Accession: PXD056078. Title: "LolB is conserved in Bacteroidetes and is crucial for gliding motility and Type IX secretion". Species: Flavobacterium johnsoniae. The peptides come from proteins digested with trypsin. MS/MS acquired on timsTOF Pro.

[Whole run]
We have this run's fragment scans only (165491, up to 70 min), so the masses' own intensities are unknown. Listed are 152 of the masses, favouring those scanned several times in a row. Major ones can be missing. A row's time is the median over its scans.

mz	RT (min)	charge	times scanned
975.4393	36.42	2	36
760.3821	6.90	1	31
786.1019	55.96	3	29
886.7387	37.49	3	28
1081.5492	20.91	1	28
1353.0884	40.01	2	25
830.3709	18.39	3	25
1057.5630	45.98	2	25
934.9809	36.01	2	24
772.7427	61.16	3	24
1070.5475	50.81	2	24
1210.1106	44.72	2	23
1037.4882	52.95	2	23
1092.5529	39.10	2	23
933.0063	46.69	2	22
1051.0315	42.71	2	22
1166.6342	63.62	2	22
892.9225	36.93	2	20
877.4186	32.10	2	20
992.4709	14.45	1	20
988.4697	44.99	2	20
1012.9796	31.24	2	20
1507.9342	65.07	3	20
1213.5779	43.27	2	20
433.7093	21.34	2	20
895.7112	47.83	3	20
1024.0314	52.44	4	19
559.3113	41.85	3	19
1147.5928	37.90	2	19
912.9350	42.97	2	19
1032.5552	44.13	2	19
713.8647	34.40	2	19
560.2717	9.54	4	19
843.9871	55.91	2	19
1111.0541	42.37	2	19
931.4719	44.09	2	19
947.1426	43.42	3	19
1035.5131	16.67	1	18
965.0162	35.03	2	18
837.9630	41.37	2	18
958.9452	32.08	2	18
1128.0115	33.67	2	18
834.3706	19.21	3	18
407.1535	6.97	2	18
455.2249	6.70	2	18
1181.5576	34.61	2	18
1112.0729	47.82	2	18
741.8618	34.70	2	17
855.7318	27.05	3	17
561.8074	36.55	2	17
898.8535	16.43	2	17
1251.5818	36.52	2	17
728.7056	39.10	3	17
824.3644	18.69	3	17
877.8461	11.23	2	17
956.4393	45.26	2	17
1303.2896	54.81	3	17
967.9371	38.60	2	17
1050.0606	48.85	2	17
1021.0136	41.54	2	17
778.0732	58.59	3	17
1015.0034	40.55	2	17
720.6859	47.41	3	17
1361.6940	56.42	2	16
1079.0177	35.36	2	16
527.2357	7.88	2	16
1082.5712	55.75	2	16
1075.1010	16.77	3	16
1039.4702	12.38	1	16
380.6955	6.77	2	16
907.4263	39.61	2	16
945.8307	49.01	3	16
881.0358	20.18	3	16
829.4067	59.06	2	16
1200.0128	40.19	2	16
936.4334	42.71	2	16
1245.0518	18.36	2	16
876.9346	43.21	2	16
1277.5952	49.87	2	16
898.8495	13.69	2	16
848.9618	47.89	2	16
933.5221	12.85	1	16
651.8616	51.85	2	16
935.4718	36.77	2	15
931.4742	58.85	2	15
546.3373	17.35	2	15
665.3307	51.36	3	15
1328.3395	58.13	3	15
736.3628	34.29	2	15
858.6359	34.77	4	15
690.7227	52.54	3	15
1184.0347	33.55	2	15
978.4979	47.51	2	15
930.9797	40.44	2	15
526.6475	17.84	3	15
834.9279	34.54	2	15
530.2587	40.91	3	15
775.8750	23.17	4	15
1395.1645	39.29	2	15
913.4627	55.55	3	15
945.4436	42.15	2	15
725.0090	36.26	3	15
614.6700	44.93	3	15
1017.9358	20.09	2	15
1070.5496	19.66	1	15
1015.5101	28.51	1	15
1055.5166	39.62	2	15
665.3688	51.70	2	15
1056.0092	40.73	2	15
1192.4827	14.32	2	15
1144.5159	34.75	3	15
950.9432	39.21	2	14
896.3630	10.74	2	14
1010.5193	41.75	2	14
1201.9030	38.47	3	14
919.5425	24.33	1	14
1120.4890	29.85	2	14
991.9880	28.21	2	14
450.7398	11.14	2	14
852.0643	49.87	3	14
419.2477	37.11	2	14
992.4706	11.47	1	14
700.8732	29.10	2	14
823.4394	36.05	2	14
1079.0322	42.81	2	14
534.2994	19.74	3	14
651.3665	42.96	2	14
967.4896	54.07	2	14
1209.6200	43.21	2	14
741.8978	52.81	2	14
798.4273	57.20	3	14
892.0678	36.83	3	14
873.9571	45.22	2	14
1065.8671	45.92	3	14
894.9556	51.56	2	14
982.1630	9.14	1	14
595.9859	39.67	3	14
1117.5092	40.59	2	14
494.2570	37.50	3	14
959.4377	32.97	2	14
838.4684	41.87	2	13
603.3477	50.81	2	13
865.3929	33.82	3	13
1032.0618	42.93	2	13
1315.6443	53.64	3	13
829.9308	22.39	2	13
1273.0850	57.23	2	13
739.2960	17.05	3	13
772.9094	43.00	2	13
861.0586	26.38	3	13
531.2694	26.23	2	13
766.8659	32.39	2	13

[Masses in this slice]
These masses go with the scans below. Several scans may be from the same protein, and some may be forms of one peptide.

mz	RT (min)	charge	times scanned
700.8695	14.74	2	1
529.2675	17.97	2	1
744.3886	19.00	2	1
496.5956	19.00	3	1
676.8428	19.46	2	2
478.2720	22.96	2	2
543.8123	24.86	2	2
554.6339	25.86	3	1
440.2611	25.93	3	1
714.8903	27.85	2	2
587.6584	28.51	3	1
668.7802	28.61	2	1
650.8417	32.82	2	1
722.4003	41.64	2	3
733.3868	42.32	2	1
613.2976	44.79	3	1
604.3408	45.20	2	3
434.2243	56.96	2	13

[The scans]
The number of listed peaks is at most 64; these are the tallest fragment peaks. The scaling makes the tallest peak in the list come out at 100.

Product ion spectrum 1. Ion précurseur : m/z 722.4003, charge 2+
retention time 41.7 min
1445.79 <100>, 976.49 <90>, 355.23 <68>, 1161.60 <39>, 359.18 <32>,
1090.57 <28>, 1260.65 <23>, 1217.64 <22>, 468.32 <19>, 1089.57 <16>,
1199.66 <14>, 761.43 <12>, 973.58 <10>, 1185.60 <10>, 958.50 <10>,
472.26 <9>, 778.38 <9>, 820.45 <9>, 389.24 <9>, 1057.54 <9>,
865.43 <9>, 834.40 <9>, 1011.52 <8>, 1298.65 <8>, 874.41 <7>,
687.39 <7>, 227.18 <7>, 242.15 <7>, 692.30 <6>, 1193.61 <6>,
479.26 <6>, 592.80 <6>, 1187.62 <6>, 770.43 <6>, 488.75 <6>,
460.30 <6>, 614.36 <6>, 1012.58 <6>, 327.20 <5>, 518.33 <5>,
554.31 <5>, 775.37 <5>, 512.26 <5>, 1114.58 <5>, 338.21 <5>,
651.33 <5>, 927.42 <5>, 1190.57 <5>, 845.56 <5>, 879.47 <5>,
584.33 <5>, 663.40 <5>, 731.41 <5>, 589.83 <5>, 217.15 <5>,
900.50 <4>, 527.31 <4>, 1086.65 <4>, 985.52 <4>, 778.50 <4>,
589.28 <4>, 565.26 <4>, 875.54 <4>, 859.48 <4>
Peak labels: 778.38 (y(6)), 976.49 (y(8) +PT), 488.75 (y(8)++), 1089.57 (y(9) +L), 1217.64 (y(10) +Q), 227.18 (b(2) +LI), 355.23 (b(3) +Q), 468.32 (b(4) +L), 1012.58 (b(9)), 338.21 (b(3)-NH3)
Rank 1: LIQLPTQAFEQR (90%)
Looks chimeric with: ALVGFHVGGFAEIK [z=2] - 389.24 (y(3)), 985.52 (b(10)), 1161.60 (y(11)), 1185.60 (b(12))

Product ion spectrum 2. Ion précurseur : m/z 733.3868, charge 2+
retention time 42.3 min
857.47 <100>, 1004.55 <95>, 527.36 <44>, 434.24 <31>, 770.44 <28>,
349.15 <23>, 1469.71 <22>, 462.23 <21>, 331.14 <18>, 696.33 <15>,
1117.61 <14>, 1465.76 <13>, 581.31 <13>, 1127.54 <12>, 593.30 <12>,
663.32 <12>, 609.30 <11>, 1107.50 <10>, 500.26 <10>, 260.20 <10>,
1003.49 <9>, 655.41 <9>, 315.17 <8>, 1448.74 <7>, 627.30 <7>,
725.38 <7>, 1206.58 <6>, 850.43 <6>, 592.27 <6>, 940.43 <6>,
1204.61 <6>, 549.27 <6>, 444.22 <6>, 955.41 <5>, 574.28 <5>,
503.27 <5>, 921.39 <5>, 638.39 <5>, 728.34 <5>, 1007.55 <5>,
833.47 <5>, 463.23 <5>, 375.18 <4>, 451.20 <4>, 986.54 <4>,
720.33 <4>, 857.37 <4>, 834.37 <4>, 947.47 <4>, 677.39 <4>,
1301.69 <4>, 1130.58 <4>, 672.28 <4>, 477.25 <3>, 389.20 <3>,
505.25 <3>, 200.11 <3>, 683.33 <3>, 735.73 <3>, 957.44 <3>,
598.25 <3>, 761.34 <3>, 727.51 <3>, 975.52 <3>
Peak labels: 260.20 (y(2) +LK), 527.36 (y(5) +PAV), 655.41 (y(6) +Q), 770.44 (y(7) +D), 857.47 (y(8) +S), 1004.55 (y(9) +F), 1117.61 (y(10) +L), 349.15 (b(3) +FSN), 462.23 (b(4) +L), 609.30 (b(5) +F), 696.33 (b(6) +S), 1107.50 (b(10)), 1206.58 (b(11) +V), 638.39 (y(6)-NH3), 986.54 (y(9)-H2O), 1301.69 (y(12)-NH3), 331.14 (b(3)-H2O), 444.22 (b(4)-H2O), 592.27 (b(5)-NH3), 921.39 (b(8)-H2O), 434.24 (a(4)), 581.31 (a(5)), 1465.76 (prec), 315.17 (int(SNL))
Rank 1: FSNLFSDQPAVLK (99%)

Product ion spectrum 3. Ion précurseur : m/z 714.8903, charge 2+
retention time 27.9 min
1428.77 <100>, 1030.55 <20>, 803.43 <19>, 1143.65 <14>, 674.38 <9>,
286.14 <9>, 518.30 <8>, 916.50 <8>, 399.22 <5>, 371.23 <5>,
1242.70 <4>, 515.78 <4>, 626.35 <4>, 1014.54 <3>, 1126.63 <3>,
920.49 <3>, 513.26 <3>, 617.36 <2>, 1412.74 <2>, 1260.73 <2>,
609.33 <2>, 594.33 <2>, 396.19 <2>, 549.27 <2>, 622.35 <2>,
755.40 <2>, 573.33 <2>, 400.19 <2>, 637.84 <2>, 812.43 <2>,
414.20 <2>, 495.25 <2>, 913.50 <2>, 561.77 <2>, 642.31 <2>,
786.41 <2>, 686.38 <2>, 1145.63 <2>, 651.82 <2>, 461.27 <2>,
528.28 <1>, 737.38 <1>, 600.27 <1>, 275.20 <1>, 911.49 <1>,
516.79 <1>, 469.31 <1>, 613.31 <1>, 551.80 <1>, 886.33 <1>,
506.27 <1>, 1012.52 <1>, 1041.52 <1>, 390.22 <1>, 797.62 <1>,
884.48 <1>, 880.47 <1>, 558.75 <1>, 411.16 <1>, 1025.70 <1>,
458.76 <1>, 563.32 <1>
Peak labels: 275.20 (y(2) +KK), 461.27 (y(4) +AD), 518.30 (y(5) +G), 617.36 (y(6) +V), 674.38 (y(7) +G), 803.43 (y(8) +E), 916.50 (y(9) +L), 458.76 (y(9)++), 1030.55 (y(10) +N), 515.78 (y(10)++), 1143.65 (y(11) +I), 1242.70 (y(12) +V), 686.38 (y(13)++ +E), 286.14 (b(3) +GEV), 399.22 (b(4) +I), 513.26 (b(5) +N), 626.35 (b(6) +L), 755.40 (b(7) +E), 812.43 (b(8) +G), 911.49 (b(9) +V), 786.41 (y(8)-NH3), 1126.63 (y(11)-NH3), 563.32 (y(11)-H2O++), 495.25 (b(5)-H2O), 609.33 (b(6)-NH3), 737.38 (b(7)-H2O), 371.23 (a(4)), 1428.77 (prec), 414.20 (int(NLEG))
Rank 1: GEVINLEGVGADKK (99%)

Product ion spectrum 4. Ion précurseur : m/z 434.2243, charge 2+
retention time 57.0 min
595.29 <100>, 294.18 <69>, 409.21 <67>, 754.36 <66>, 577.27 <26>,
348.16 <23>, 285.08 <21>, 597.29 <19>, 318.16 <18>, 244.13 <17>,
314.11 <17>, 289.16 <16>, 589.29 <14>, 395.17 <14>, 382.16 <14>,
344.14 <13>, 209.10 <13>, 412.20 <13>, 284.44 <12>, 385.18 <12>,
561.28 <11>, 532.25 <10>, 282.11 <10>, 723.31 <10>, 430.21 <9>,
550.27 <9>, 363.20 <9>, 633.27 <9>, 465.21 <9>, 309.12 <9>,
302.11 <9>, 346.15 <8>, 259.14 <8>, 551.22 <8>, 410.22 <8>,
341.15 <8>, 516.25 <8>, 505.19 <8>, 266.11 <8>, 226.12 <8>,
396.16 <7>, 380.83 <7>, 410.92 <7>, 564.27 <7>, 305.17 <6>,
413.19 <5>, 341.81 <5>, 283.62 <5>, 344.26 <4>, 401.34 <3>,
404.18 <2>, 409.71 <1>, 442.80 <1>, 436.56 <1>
Peak labels: nothing assigned
Rank 1: not identified

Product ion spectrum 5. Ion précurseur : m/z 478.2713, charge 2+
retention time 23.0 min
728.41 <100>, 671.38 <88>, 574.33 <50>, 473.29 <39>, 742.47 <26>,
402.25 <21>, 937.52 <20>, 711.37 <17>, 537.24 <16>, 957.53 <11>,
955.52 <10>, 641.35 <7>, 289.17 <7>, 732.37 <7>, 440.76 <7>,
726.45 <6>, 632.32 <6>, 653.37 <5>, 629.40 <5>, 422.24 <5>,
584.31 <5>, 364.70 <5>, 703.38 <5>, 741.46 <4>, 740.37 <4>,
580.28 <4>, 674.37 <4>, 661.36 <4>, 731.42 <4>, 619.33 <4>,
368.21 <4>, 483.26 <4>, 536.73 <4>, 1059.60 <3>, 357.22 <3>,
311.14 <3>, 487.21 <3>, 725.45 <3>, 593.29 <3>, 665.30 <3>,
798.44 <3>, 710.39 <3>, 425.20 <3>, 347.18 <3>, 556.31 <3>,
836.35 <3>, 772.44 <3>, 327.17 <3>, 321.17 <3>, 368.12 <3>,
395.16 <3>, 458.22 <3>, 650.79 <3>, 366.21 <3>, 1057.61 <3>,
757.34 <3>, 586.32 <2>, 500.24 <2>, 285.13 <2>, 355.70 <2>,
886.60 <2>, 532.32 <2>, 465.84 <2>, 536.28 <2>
Peak labels: 289.17 (y(2) +NR), 402.25 (y(3) +L), 473.29 (y(4) +A), 574.33 (y(5) +T), 671.38 (y(6) +P), 728.41 (y(7) +G), 364.70 (y(7)++), 483.26 (b(6)), 556.31 (y(5)-H2O), 653.37 (y(6)-H2O), 710.39 (y(7)-H2O), 711.37 (y(7)-NH3), 355.70 (y(7)-H2O++), 440.76 (y(9)-H2O++), 536.28 (b(7)-H2O), 327.17 (int(GPTA))
Rank 1: GGLGPTALNR (99%)

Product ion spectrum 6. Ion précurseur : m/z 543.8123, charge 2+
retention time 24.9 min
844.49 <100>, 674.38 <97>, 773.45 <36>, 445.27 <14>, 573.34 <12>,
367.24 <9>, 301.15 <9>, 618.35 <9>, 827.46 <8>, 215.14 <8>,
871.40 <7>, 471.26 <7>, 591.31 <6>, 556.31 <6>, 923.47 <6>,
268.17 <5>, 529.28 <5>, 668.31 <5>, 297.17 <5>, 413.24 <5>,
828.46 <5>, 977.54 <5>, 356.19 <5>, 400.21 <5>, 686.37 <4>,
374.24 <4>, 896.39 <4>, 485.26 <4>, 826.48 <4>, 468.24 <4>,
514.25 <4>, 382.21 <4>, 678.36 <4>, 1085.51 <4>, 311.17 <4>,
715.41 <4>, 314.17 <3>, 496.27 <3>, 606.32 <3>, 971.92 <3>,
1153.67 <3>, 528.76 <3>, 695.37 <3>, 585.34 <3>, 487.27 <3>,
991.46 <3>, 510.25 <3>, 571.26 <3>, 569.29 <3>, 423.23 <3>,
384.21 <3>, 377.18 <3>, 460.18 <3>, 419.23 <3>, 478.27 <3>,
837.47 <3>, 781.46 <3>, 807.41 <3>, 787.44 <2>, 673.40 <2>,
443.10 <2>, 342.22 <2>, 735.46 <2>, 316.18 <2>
Peak labels: nothing assigned
Rank 1: no peptide assigned

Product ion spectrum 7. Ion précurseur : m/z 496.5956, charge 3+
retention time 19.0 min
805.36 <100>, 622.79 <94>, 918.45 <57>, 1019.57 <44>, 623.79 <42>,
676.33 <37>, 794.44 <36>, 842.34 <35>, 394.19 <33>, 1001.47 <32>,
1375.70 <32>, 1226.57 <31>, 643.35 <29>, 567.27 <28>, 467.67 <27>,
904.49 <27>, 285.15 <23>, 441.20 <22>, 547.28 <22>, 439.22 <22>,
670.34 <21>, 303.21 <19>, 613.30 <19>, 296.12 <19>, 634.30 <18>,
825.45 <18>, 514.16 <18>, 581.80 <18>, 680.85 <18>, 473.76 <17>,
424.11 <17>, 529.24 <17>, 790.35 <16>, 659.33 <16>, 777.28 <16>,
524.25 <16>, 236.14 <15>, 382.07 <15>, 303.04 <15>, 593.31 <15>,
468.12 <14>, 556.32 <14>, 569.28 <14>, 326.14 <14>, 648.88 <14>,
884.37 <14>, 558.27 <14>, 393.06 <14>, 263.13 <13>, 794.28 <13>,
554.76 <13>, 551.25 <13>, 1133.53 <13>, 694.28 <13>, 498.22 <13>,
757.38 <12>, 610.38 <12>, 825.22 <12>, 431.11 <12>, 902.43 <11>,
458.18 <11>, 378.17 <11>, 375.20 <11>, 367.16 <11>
Peak labels: 303.21 (y(2) +KR), 547.28 (y(4) +ED), 676.33 (y(5) +E), 805.36 (y(6) +E), 918.45 (y(7) +I), 1133.53 (y(9) +NT), 567.27 (y(9)++), 394.19 (y(6)-H2O++), 558.27 (y(9)-H2O++), 622.79 (y(10)-NH3++), 794.44 (b(7)-H2O)
Rank 1: ILQNTIEEEDKR (99%)

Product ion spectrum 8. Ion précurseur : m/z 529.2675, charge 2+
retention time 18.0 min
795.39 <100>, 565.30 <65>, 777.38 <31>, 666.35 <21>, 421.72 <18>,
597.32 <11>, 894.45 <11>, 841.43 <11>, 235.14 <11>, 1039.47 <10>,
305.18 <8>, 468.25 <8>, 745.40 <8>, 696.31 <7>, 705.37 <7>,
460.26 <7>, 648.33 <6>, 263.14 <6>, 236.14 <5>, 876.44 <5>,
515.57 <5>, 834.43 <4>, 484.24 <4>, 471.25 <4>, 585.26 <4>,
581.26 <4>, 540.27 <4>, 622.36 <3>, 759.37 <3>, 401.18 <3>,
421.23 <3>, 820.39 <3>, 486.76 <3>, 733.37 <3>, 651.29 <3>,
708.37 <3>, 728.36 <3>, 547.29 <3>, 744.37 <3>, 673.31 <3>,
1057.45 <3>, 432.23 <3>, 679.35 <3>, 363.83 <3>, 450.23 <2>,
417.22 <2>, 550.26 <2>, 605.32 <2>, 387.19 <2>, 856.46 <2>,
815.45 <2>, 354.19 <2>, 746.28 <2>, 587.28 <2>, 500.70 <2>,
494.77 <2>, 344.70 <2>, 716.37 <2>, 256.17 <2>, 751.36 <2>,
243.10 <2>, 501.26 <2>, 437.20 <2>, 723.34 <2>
Peak labels: 305.18 (y(3) +GTK), 468.25 (y(4) +Y), 565.30 (y(5) +P), 666.35 (y(6) +T), 795.39 (y(7) +E), 894.45 (y(8) +V), 263.14 (b(2) +YV), 450.23 (y(4)-H2O), 547.29 (y(5)-H2O), 648.33 (y(6)-H2O), 777.38 (y(7)-H2O), 876.44 (y(8)-H2O), 235.14 (a(2))
Rank 1: YVETPYGTK (99%)

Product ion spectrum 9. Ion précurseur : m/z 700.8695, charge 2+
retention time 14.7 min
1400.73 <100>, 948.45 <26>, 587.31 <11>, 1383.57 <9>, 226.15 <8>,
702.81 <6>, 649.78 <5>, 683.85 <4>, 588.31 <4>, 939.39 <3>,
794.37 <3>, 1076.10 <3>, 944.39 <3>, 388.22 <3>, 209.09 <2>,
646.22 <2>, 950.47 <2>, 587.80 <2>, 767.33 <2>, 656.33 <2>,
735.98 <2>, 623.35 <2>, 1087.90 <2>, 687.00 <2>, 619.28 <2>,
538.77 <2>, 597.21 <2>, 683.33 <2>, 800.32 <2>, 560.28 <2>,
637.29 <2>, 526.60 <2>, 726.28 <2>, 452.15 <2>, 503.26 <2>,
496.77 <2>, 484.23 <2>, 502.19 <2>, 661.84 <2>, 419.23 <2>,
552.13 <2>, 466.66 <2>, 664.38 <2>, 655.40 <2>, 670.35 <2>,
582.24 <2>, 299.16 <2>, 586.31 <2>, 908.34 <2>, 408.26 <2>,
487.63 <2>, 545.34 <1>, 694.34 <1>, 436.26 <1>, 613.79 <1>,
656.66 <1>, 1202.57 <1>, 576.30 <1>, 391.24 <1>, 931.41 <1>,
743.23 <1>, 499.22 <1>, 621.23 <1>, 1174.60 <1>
Peak labels: 503.26 (y(5)), 794.37 (y(8) +GSF), 948.45 (y(10) +PG), 538.77 (y(11)++ +K), 587.31 (y(12)++ +P), 664.38 (b(7)), 931.41 (y(10)-NH3), 436.26 (b(4)-NH3), 1400.73 (prec)
Rank 1: LNPKPGGSFAGNNK (90%)

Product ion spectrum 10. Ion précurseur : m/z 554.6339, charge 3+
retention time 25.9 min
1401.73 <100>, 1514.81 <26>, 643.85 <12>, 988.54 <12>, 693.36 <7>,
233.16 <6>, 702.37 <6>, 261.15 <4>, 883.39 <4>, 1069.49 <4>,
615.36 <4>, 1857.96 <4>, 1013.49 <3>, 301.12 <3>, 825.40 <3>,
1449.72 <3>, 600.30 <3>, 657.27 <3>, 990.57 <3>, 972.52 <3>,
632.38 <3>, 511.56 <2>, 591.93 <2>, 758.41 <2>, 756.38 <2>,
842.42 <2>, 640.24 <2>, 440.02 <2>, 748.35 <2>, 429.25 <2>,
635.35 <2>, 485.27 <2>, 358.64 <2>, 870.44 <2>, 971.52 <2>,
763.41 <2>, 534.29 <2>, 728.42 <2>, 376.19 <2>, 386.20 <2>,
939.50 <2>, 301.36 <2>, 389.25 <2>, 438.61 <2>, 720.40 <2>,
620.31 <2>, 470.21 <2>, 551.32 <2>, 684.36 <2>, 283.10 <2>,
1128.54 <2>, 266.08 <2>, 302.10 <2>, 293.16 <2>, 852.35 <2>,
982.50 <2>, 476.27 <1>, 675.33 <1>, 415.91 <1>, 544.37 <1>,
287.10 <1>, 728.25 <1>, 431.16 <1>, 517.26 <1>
Peak labels: 389.25 (y(3) +NKK), 632.38 (y(5) +KD), 988.54 (y(8) +NEL), 551.32 (y(9)++ +I), 643.85 (y(11)++ +GQ), 1401.73 (y(12) +D), 1514.81 (y(13) +L), 376.19 (b(3) +FLD), 728.42 (y(6)-NH3), 971.52 (y(8)-NH3), 635.35 (y(11)-NH3++), 1013.49 (b(9)-NH3), 233.16 (a(2)), 485.27 (int(NELK))
Rank 1: FLDGQINELKDNKK (99%)

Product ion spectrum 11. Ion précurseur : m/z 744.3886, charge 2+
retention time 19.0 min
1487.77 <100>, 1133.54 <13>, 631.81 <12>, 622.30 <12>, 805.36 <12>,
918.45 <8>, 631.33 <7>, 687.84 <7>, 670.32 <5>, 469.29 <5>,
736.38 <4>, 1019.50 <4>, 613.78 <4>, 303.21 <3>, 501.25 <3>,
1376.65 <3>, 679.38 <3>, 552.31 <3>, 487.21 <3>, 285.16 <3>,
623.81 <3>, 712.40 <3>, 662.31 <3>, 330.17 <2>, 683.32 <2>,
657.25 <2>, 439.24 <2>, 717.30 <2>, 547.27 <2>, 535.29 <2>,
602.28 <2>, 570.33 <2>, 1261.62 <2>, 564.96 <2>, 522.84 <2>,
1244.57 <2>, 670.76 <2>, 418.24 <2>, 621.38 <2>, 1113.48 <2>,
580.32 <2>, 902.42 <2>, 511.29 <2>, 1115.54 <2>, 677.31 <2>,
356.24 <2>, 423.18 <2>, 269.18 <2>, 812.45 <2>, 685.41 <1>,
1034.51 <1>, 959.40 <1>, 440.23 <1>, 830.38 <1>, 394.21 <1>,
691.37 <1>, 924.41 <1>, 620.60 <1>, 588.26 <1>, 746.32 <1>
Same neutral mass as scan 7, at another charge and at about the same time. Shared peaks include scan 7's y(2), y(6), y(7) and y(9).
Peak labels: 303.21 (y(2) +KR), 418.24 (y(3) +D), 805.36 (y(6) +EEE), 918.45 (y(7) +I), 1019.50 (y(8) +T), 1133.54 (y(9) +N), 1261.62 (y(10) +Q), 687.84 (y(11)++ +L), 469.29 (b(4)), 570.33 (b(5) +T), 812.45 (b(7) +IE), 501.25 (y(8)-H2O++), 1115.54 (y(9)-H2O), 1244.57 (y(10)-NH3), 622.30 (y(10)-H2O++), 552.31 (b(5)-H2O), 1487.77 (prec)
Rank 1: ILQNTIEEEDKR (99%)

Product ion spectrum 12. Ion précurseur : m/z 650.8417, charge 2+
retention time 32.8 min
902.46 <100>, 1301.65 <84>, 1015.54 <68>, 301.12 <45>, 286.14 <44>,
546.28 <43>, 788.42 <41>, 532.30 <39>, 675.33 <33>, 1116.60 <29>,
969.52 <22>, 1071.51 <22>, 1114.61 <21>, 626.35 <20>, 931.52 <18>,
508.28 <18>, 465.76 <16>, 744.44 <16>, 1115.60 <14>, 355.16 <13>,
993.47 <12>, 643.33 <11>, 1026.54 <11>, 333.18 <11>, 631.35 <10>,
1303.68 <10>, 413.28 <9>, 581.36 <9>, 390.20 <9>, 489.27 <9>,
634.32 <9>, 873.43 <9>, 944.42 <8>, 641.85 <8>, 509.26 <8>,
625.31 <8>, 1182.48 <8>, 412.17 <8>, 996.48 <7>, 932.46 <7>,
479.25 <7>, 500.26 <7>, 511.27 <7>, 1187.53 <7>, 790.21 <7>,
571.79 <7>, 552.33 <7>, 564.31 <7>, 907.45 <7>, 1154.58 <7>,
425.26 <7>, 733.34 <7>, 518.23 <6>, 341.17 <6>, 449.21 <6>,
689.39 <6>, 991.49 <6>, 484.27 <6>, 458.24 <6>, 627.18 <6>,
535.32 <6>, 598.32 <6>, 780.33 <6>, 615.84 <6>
Against scan 3, the neutral mass is about 128.10 Da lighter. Recurring here: that scan's b(3) and b(6). Moved by the same mass: scan 3's y(5) to 390.20 (y(4) here), y(6) to 489.27 (y(5) here), y(7) to 546.28 (y(6) here), y(8) to 675.33 (y(7) here), y(9) to 788.42 (y(8) here).
Peak labels: 390.20 (y(4)), 489.27 (y(5) +V), 546.28 (y(6) +G), 675.33 (y(7) +E), 788.42 (y(8) +L), 902.46 (y(9) +N), 1015.54 (y(10) +I), 508.28 (y(10)++), 1114.61 (y(11) +V), 286.14 (b(3) +GEV), 626.35 (b(6) +INL), 1154.58 (b(12))
Rank 1: GEVINLEGVGADK (99%)

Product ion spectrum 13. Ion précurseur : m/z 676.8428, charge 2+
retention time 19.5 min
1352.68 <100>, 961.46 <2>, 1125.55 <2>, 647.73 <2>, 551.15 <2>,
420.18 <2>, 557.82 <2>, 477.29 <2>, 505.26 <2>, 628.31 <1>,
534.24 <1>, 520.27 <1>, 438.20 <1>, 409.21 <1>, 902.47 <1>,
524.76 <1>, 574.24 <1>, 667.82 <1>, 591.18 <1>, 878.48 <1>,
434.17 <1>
Peak labels: 520.27 (y(5)), 961.46 (b(8)), 524.76 (b(9)++ +S), 1352.68 (prec)
Rank 1: FDRDVLSQSGTK (90%)

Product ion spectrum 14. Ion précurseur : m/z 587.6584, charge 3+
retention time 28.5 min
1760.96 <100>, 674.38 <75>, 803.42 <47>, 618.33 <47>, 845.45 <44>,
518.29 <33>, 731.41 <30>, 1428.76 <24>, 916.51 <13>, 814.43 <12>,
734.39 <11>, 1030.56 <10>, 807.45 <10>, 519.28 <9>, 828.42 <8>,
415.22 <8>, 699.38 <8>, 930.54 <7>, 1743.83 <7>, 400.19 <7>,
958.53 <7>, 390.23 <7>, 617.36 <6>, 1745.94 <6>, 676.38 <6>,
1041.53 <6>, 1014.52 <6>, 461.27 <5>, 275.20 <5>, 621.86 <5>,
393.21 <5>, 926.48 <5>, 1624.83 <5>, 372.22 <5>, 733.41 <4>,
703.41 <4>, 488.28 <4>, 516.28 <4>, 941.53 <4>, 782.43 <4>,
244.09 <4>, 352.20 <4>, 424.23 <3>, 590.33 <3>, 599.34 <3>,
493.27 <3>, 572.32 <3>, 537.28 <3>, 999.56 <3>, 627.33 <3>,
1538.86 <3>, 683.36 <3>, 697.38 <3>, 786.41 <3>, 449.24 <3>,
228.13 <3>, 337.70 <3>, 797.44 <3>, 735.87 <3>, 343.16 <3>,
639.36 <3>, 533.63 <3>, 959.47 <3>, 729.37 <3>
Against scan 3, this peptide measures about 332.19 Da heavier. The peaks in common include scan 3's y(4), y(5), y(6), y(7), y(8), y(9) and y(10). Shifted by that mass: that scan's b(3) to 618.33 (b(6) here), b(4) to 731.41 (b(7) here), b(5) to 845.45 (b(8) here), b(6) to 958.53 (b(9) here).
Peak labels: 390.23 (y(3) +DKK), 461.27 (y(4) +A), 518.29 (y(5) +G), 617.36 (y(6) +V), 674.38 (y(7) +G), 337.70 (y(7)++), 803.42 (y(8) +E), 916.51 (y(9) +L), 1030.56 (y(10) +N), 572.32 (y(11)++ +I), 621.86 (y(12)++ +V), 1428.76 (y(14) +GE), 807.45 (y(16)++ +GK), 618.33 (b(6)), 731.41 (b(7) +I), 845.45 (b(8) +N), 958.53 (b(9) +L), 372.22 (y(3)-H2O), 786.41 (y(8)-NH3), 393.21 (y(8)-H2O++), 1538.86 (y(15)-H2O), 828.42 (b(8)-NH3), 590.33 (a(6)), 703.41 (a(7)), 930.54 (a(9)), 1760.96 (prec), 228.13 (int(IN)), 244.09 (int(GAD)), 343.16 (int(EGVG))
Rank 1: FGKGEVINLEGVGADKK (99%)

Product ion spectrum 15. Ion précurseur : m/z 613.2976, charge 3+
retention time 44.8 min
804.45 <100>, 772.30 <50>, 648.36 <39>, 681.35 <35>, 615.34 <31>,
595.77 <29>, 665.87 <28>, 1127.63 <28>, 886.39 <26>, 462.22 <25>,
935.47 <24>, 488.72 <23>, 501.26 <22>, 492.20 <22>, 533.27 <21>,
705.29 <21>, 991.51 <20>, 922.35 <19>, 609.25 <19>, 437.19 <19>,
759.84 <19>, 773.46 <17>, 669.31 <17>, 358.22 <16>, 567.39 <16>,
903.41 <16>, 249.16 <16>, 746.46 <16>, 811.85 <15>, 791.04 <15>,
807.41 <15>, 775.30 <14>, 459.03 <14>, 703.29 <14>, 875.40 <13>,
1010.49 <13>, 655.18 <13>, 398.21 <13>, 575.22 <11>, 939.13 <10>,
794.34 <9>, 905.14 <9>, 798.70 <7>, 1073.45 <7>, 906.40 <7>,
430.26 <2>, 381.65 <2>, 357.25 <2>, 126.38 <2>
Peak labels: 648.36 (y(6)), 804.45 (y(8) +GV), 935.47 (y(9) +M), 703.29 (b(5)), 903.41 (b(7) +SI), 595.77 (b(10)++ +MGV), 772.30 (b(6)-H2O), 1073.45 (b(9)-H2O)
Rank 1: TDHWYSIMGVDISSVK (90%)

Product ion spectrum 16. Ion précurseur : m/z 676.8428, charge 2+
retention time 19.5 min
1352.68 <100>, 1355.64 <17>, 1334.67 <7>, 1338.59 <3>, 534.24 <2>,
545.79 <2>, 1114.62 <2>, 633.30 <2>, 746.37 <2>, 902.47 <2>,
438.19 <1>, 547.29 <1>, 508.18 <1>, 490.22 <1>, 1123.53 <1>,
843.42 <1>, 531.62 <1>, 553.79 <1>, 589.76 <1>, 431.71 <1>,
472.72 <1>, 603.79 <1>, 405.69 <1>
Peak labels: 545.79 (y(10)++), 534.24 (b(4)), 633.30 (b(5) +V), 603.79 (b(11)++), 472.72 (b(8)-NH3++), 1352.68 (prec)
Rank 1: FDRDVLSQSGTK (90%)

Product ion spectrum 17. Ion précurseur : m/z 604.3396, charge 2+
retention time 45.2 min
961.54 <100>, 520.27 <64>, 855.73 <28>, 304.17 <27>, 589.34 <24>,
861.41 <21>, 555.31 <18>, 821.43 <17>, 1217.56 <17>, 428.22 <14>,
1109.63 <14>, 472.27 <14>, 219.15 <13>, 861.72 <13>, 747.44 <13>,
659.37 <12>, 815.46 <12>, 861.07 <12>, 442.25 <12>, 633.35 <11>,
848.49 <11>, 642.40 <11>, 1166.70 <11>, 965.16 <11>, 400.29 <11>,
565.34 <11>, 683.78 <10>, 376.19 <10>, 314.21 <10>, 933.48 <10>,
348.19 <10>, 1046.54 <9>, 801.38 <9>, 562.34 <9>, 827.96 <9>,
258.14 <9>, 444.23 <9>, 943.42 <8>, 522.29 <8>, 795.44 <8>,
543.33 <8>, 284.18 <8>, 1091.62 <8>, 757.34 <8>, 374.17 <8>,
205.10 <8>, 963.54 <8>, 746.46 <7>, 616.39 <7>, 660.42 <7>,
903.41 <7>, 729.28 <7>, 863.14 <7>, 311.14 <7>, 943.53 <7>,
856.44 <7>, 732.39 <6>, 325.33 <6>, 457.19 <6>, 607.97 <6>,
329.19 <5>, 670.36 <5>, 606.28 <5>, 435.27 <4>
Peak labels: 520.27 (y(4)), 633.35 (y(5) +L), 746.46 (y(6) +I), 961.54 (y(9) +GGT), 304.17 (b(3) +VFG), 258.14 (y(2)-H2O), 943.53 (y(9)-H2O), 472.27 (y(9)-H2O++), 444.23 (b(5)-H2O), 219.15 (a(2))
Rank 1: VFGGTILPFEK (99%)

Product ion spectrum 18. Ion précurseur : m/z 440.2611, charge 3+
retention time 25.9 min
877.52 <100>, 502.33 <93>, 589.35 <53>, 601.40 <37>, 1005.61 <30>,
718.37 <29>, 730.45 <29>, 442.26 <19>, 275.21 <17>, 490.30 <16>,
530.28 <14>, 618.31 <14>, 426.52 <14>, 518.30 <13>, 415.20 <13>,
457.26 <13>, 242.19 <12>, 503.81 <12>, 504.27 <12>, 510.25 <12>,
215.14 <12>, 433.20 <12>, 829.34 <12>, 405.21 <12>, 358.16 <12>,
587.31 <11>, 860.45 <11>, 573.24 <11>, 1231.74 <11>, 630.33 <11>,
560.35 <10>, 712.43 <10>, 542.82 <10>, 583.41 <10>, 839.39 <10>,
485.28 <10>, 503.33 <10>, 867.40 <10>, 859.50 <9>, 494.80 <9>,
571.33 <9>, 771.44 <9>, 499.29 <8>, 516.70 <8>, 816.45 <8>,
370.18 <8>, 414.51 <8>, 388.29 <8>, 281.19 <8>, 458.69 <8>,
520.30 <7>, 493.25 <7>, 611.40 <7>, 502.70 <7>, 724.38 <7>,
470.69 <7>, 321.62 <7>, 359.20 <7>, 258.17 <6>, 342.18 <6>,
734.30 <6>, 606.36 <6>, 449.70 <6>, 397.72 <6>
Peak labels: 275.21 (y(2) +KK), 388.29 (y(3) +I), 502.33 (y(5) +GG), 601.40 (y(6) +V), 730.45 (y(7) +E), 877.52 (y(8) +F), 1005.61 (y(9) +K), 442.26 (b(4)), 718.37 (b(6) +FE), 712.43 (y(7)-H2O), 859.50 (y(8)-H2O), 494.80 (y(9)-NH3++), 571.33 (b(5)-H2O), 405.21 (int(KFE)), 518.30 (int(EIKF))
Rank 1: AEIKFEVGGIKK (99%)

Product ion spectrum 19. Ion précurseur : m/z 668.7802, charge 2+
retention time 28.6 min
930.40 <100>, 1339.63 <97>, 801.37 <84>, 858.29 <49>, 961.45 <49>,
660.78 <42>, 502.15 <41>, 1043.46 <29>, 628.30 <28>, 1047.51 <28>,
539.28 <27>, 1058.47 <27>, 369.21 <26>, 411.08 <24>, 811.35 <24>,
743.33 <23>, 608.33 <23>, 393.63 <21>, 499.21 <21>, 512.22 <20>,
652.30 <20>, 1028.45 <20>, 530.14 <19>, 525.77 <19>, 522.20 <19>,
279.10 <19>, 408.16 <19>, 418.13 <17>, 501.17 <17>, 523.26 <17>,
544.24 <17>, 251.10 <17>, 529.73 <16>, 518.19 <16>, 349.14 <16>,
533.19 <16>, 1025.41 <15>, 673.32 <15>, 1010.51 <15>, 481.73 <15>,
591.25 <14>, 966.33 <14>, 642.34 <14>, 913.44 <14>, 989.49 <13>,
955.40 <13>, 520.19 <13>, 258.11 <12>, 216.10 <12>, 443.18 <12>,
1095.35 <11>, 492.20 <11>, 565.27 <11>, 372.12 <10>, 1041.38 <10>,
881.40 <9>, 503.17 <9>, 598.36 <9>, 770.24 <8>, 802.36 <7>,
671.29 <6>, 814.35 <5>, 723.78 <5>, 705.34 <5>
Peak labels: 539.28 (y(4)), 801.37 (y(6) +MM), 930.40 (y(7) +E), 1058.47 (y(8) +Q), 529.73 (y(8)++), 279.10 (b(2) +DY), 652.30 (y(5)-H2O), 518.19 (b(4)-H2O), 251.10 (a(2)), 492.20 (int(MMQT)), 520.19 (int(QEMM))
Rank 1: DYQEMMQTYK (65%)

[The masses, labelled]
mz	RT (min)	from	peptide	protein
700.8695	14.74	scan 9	LNPKPGGSFAGNNK	RNA polymerase, sigma 54 subunit, RpoN/SigL (A0A1M5TF68)
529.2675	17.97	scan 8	YVETPYGTK	RNA polymerase, sigma 54 subunit, RpoN/SigL (A0A1M5TF68)
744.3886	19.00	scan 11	ILQNTIEEEDKR	RNA polymerase, sigma 54 subunit, RpoN/SigL (A0A1M5TF68)
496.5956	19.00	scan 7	ILQNTIEEEDKR	RNA polymerase, sigma 54 subunit, RpoN/SigL (A0A1M5TF68)
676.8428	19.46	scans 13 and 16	FDRDVLSQSGTK	axeA
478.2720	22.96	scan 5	GGLGPTALNR	axeA
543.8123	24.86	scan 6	not assigned	-
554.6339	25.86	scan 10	FLDGQINELKDNKK	Septum formation initiator (A0A1M5JS50)
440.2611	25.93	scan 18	AEIKFEVGGIKK	DNA 3'-5' helicase (A5FFS5)
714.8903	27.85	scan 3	GEVINLEGVGADKK	DNA 3'-5' helicase (A5FFS5)
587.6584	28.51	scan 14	FGKGEVINLEGVGADKK	DNA 3'-5' helicase (A5FFS5)
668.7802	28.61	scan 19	DYQEMMQTYK (uncertain)	RNA polymerase, sigma 54 subunit, RpoN/SigL (A0A1M5TF68), if the peptide is right
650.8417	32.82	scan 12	GEVINLEGVGADK	DNA 3'-5' helicase (A5FFS5)
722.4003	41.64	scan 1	LIQLPTQAFEQR	RNA polymerase, sigma 54 subunit, RpoN/SigL (A0A1M5TF68)
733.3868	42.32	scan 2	FSNLFSDQPAVLK	axeA
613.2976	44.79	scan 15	TDHWYSIMGVDISSVK	axeA
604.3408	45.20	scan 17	VFGGTILPFEK	axeA
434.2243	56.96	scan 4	not assigned	-

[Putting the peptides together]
- Scans 1, 7, 8, 9 and 11: 4 peptides of RNA polymerase, sigma 54 subunit, RpoN/SigL (SAMN05444388_111105, A0A1M5TF68). These scans cover residues 24-35, 255-268, 399-407 and 433-444 of its 486 residues. Scan 19 may belong here too.
- Scans 2, 5, 13, 15, 16 and 17: 5 peptides of Acetylxylan esterase I (axeA, A0A5P6A8B9). These scans cover residues 85-97, 191-206, 264-285 and 330-340 of its 414 residues.
- Scans 3, 12, 14 and 18: 4 peptides of DNA 3'-5' helicase (Fjoh_2924, A5FFS5). These scans cover residues 738-766 of its 778 residues.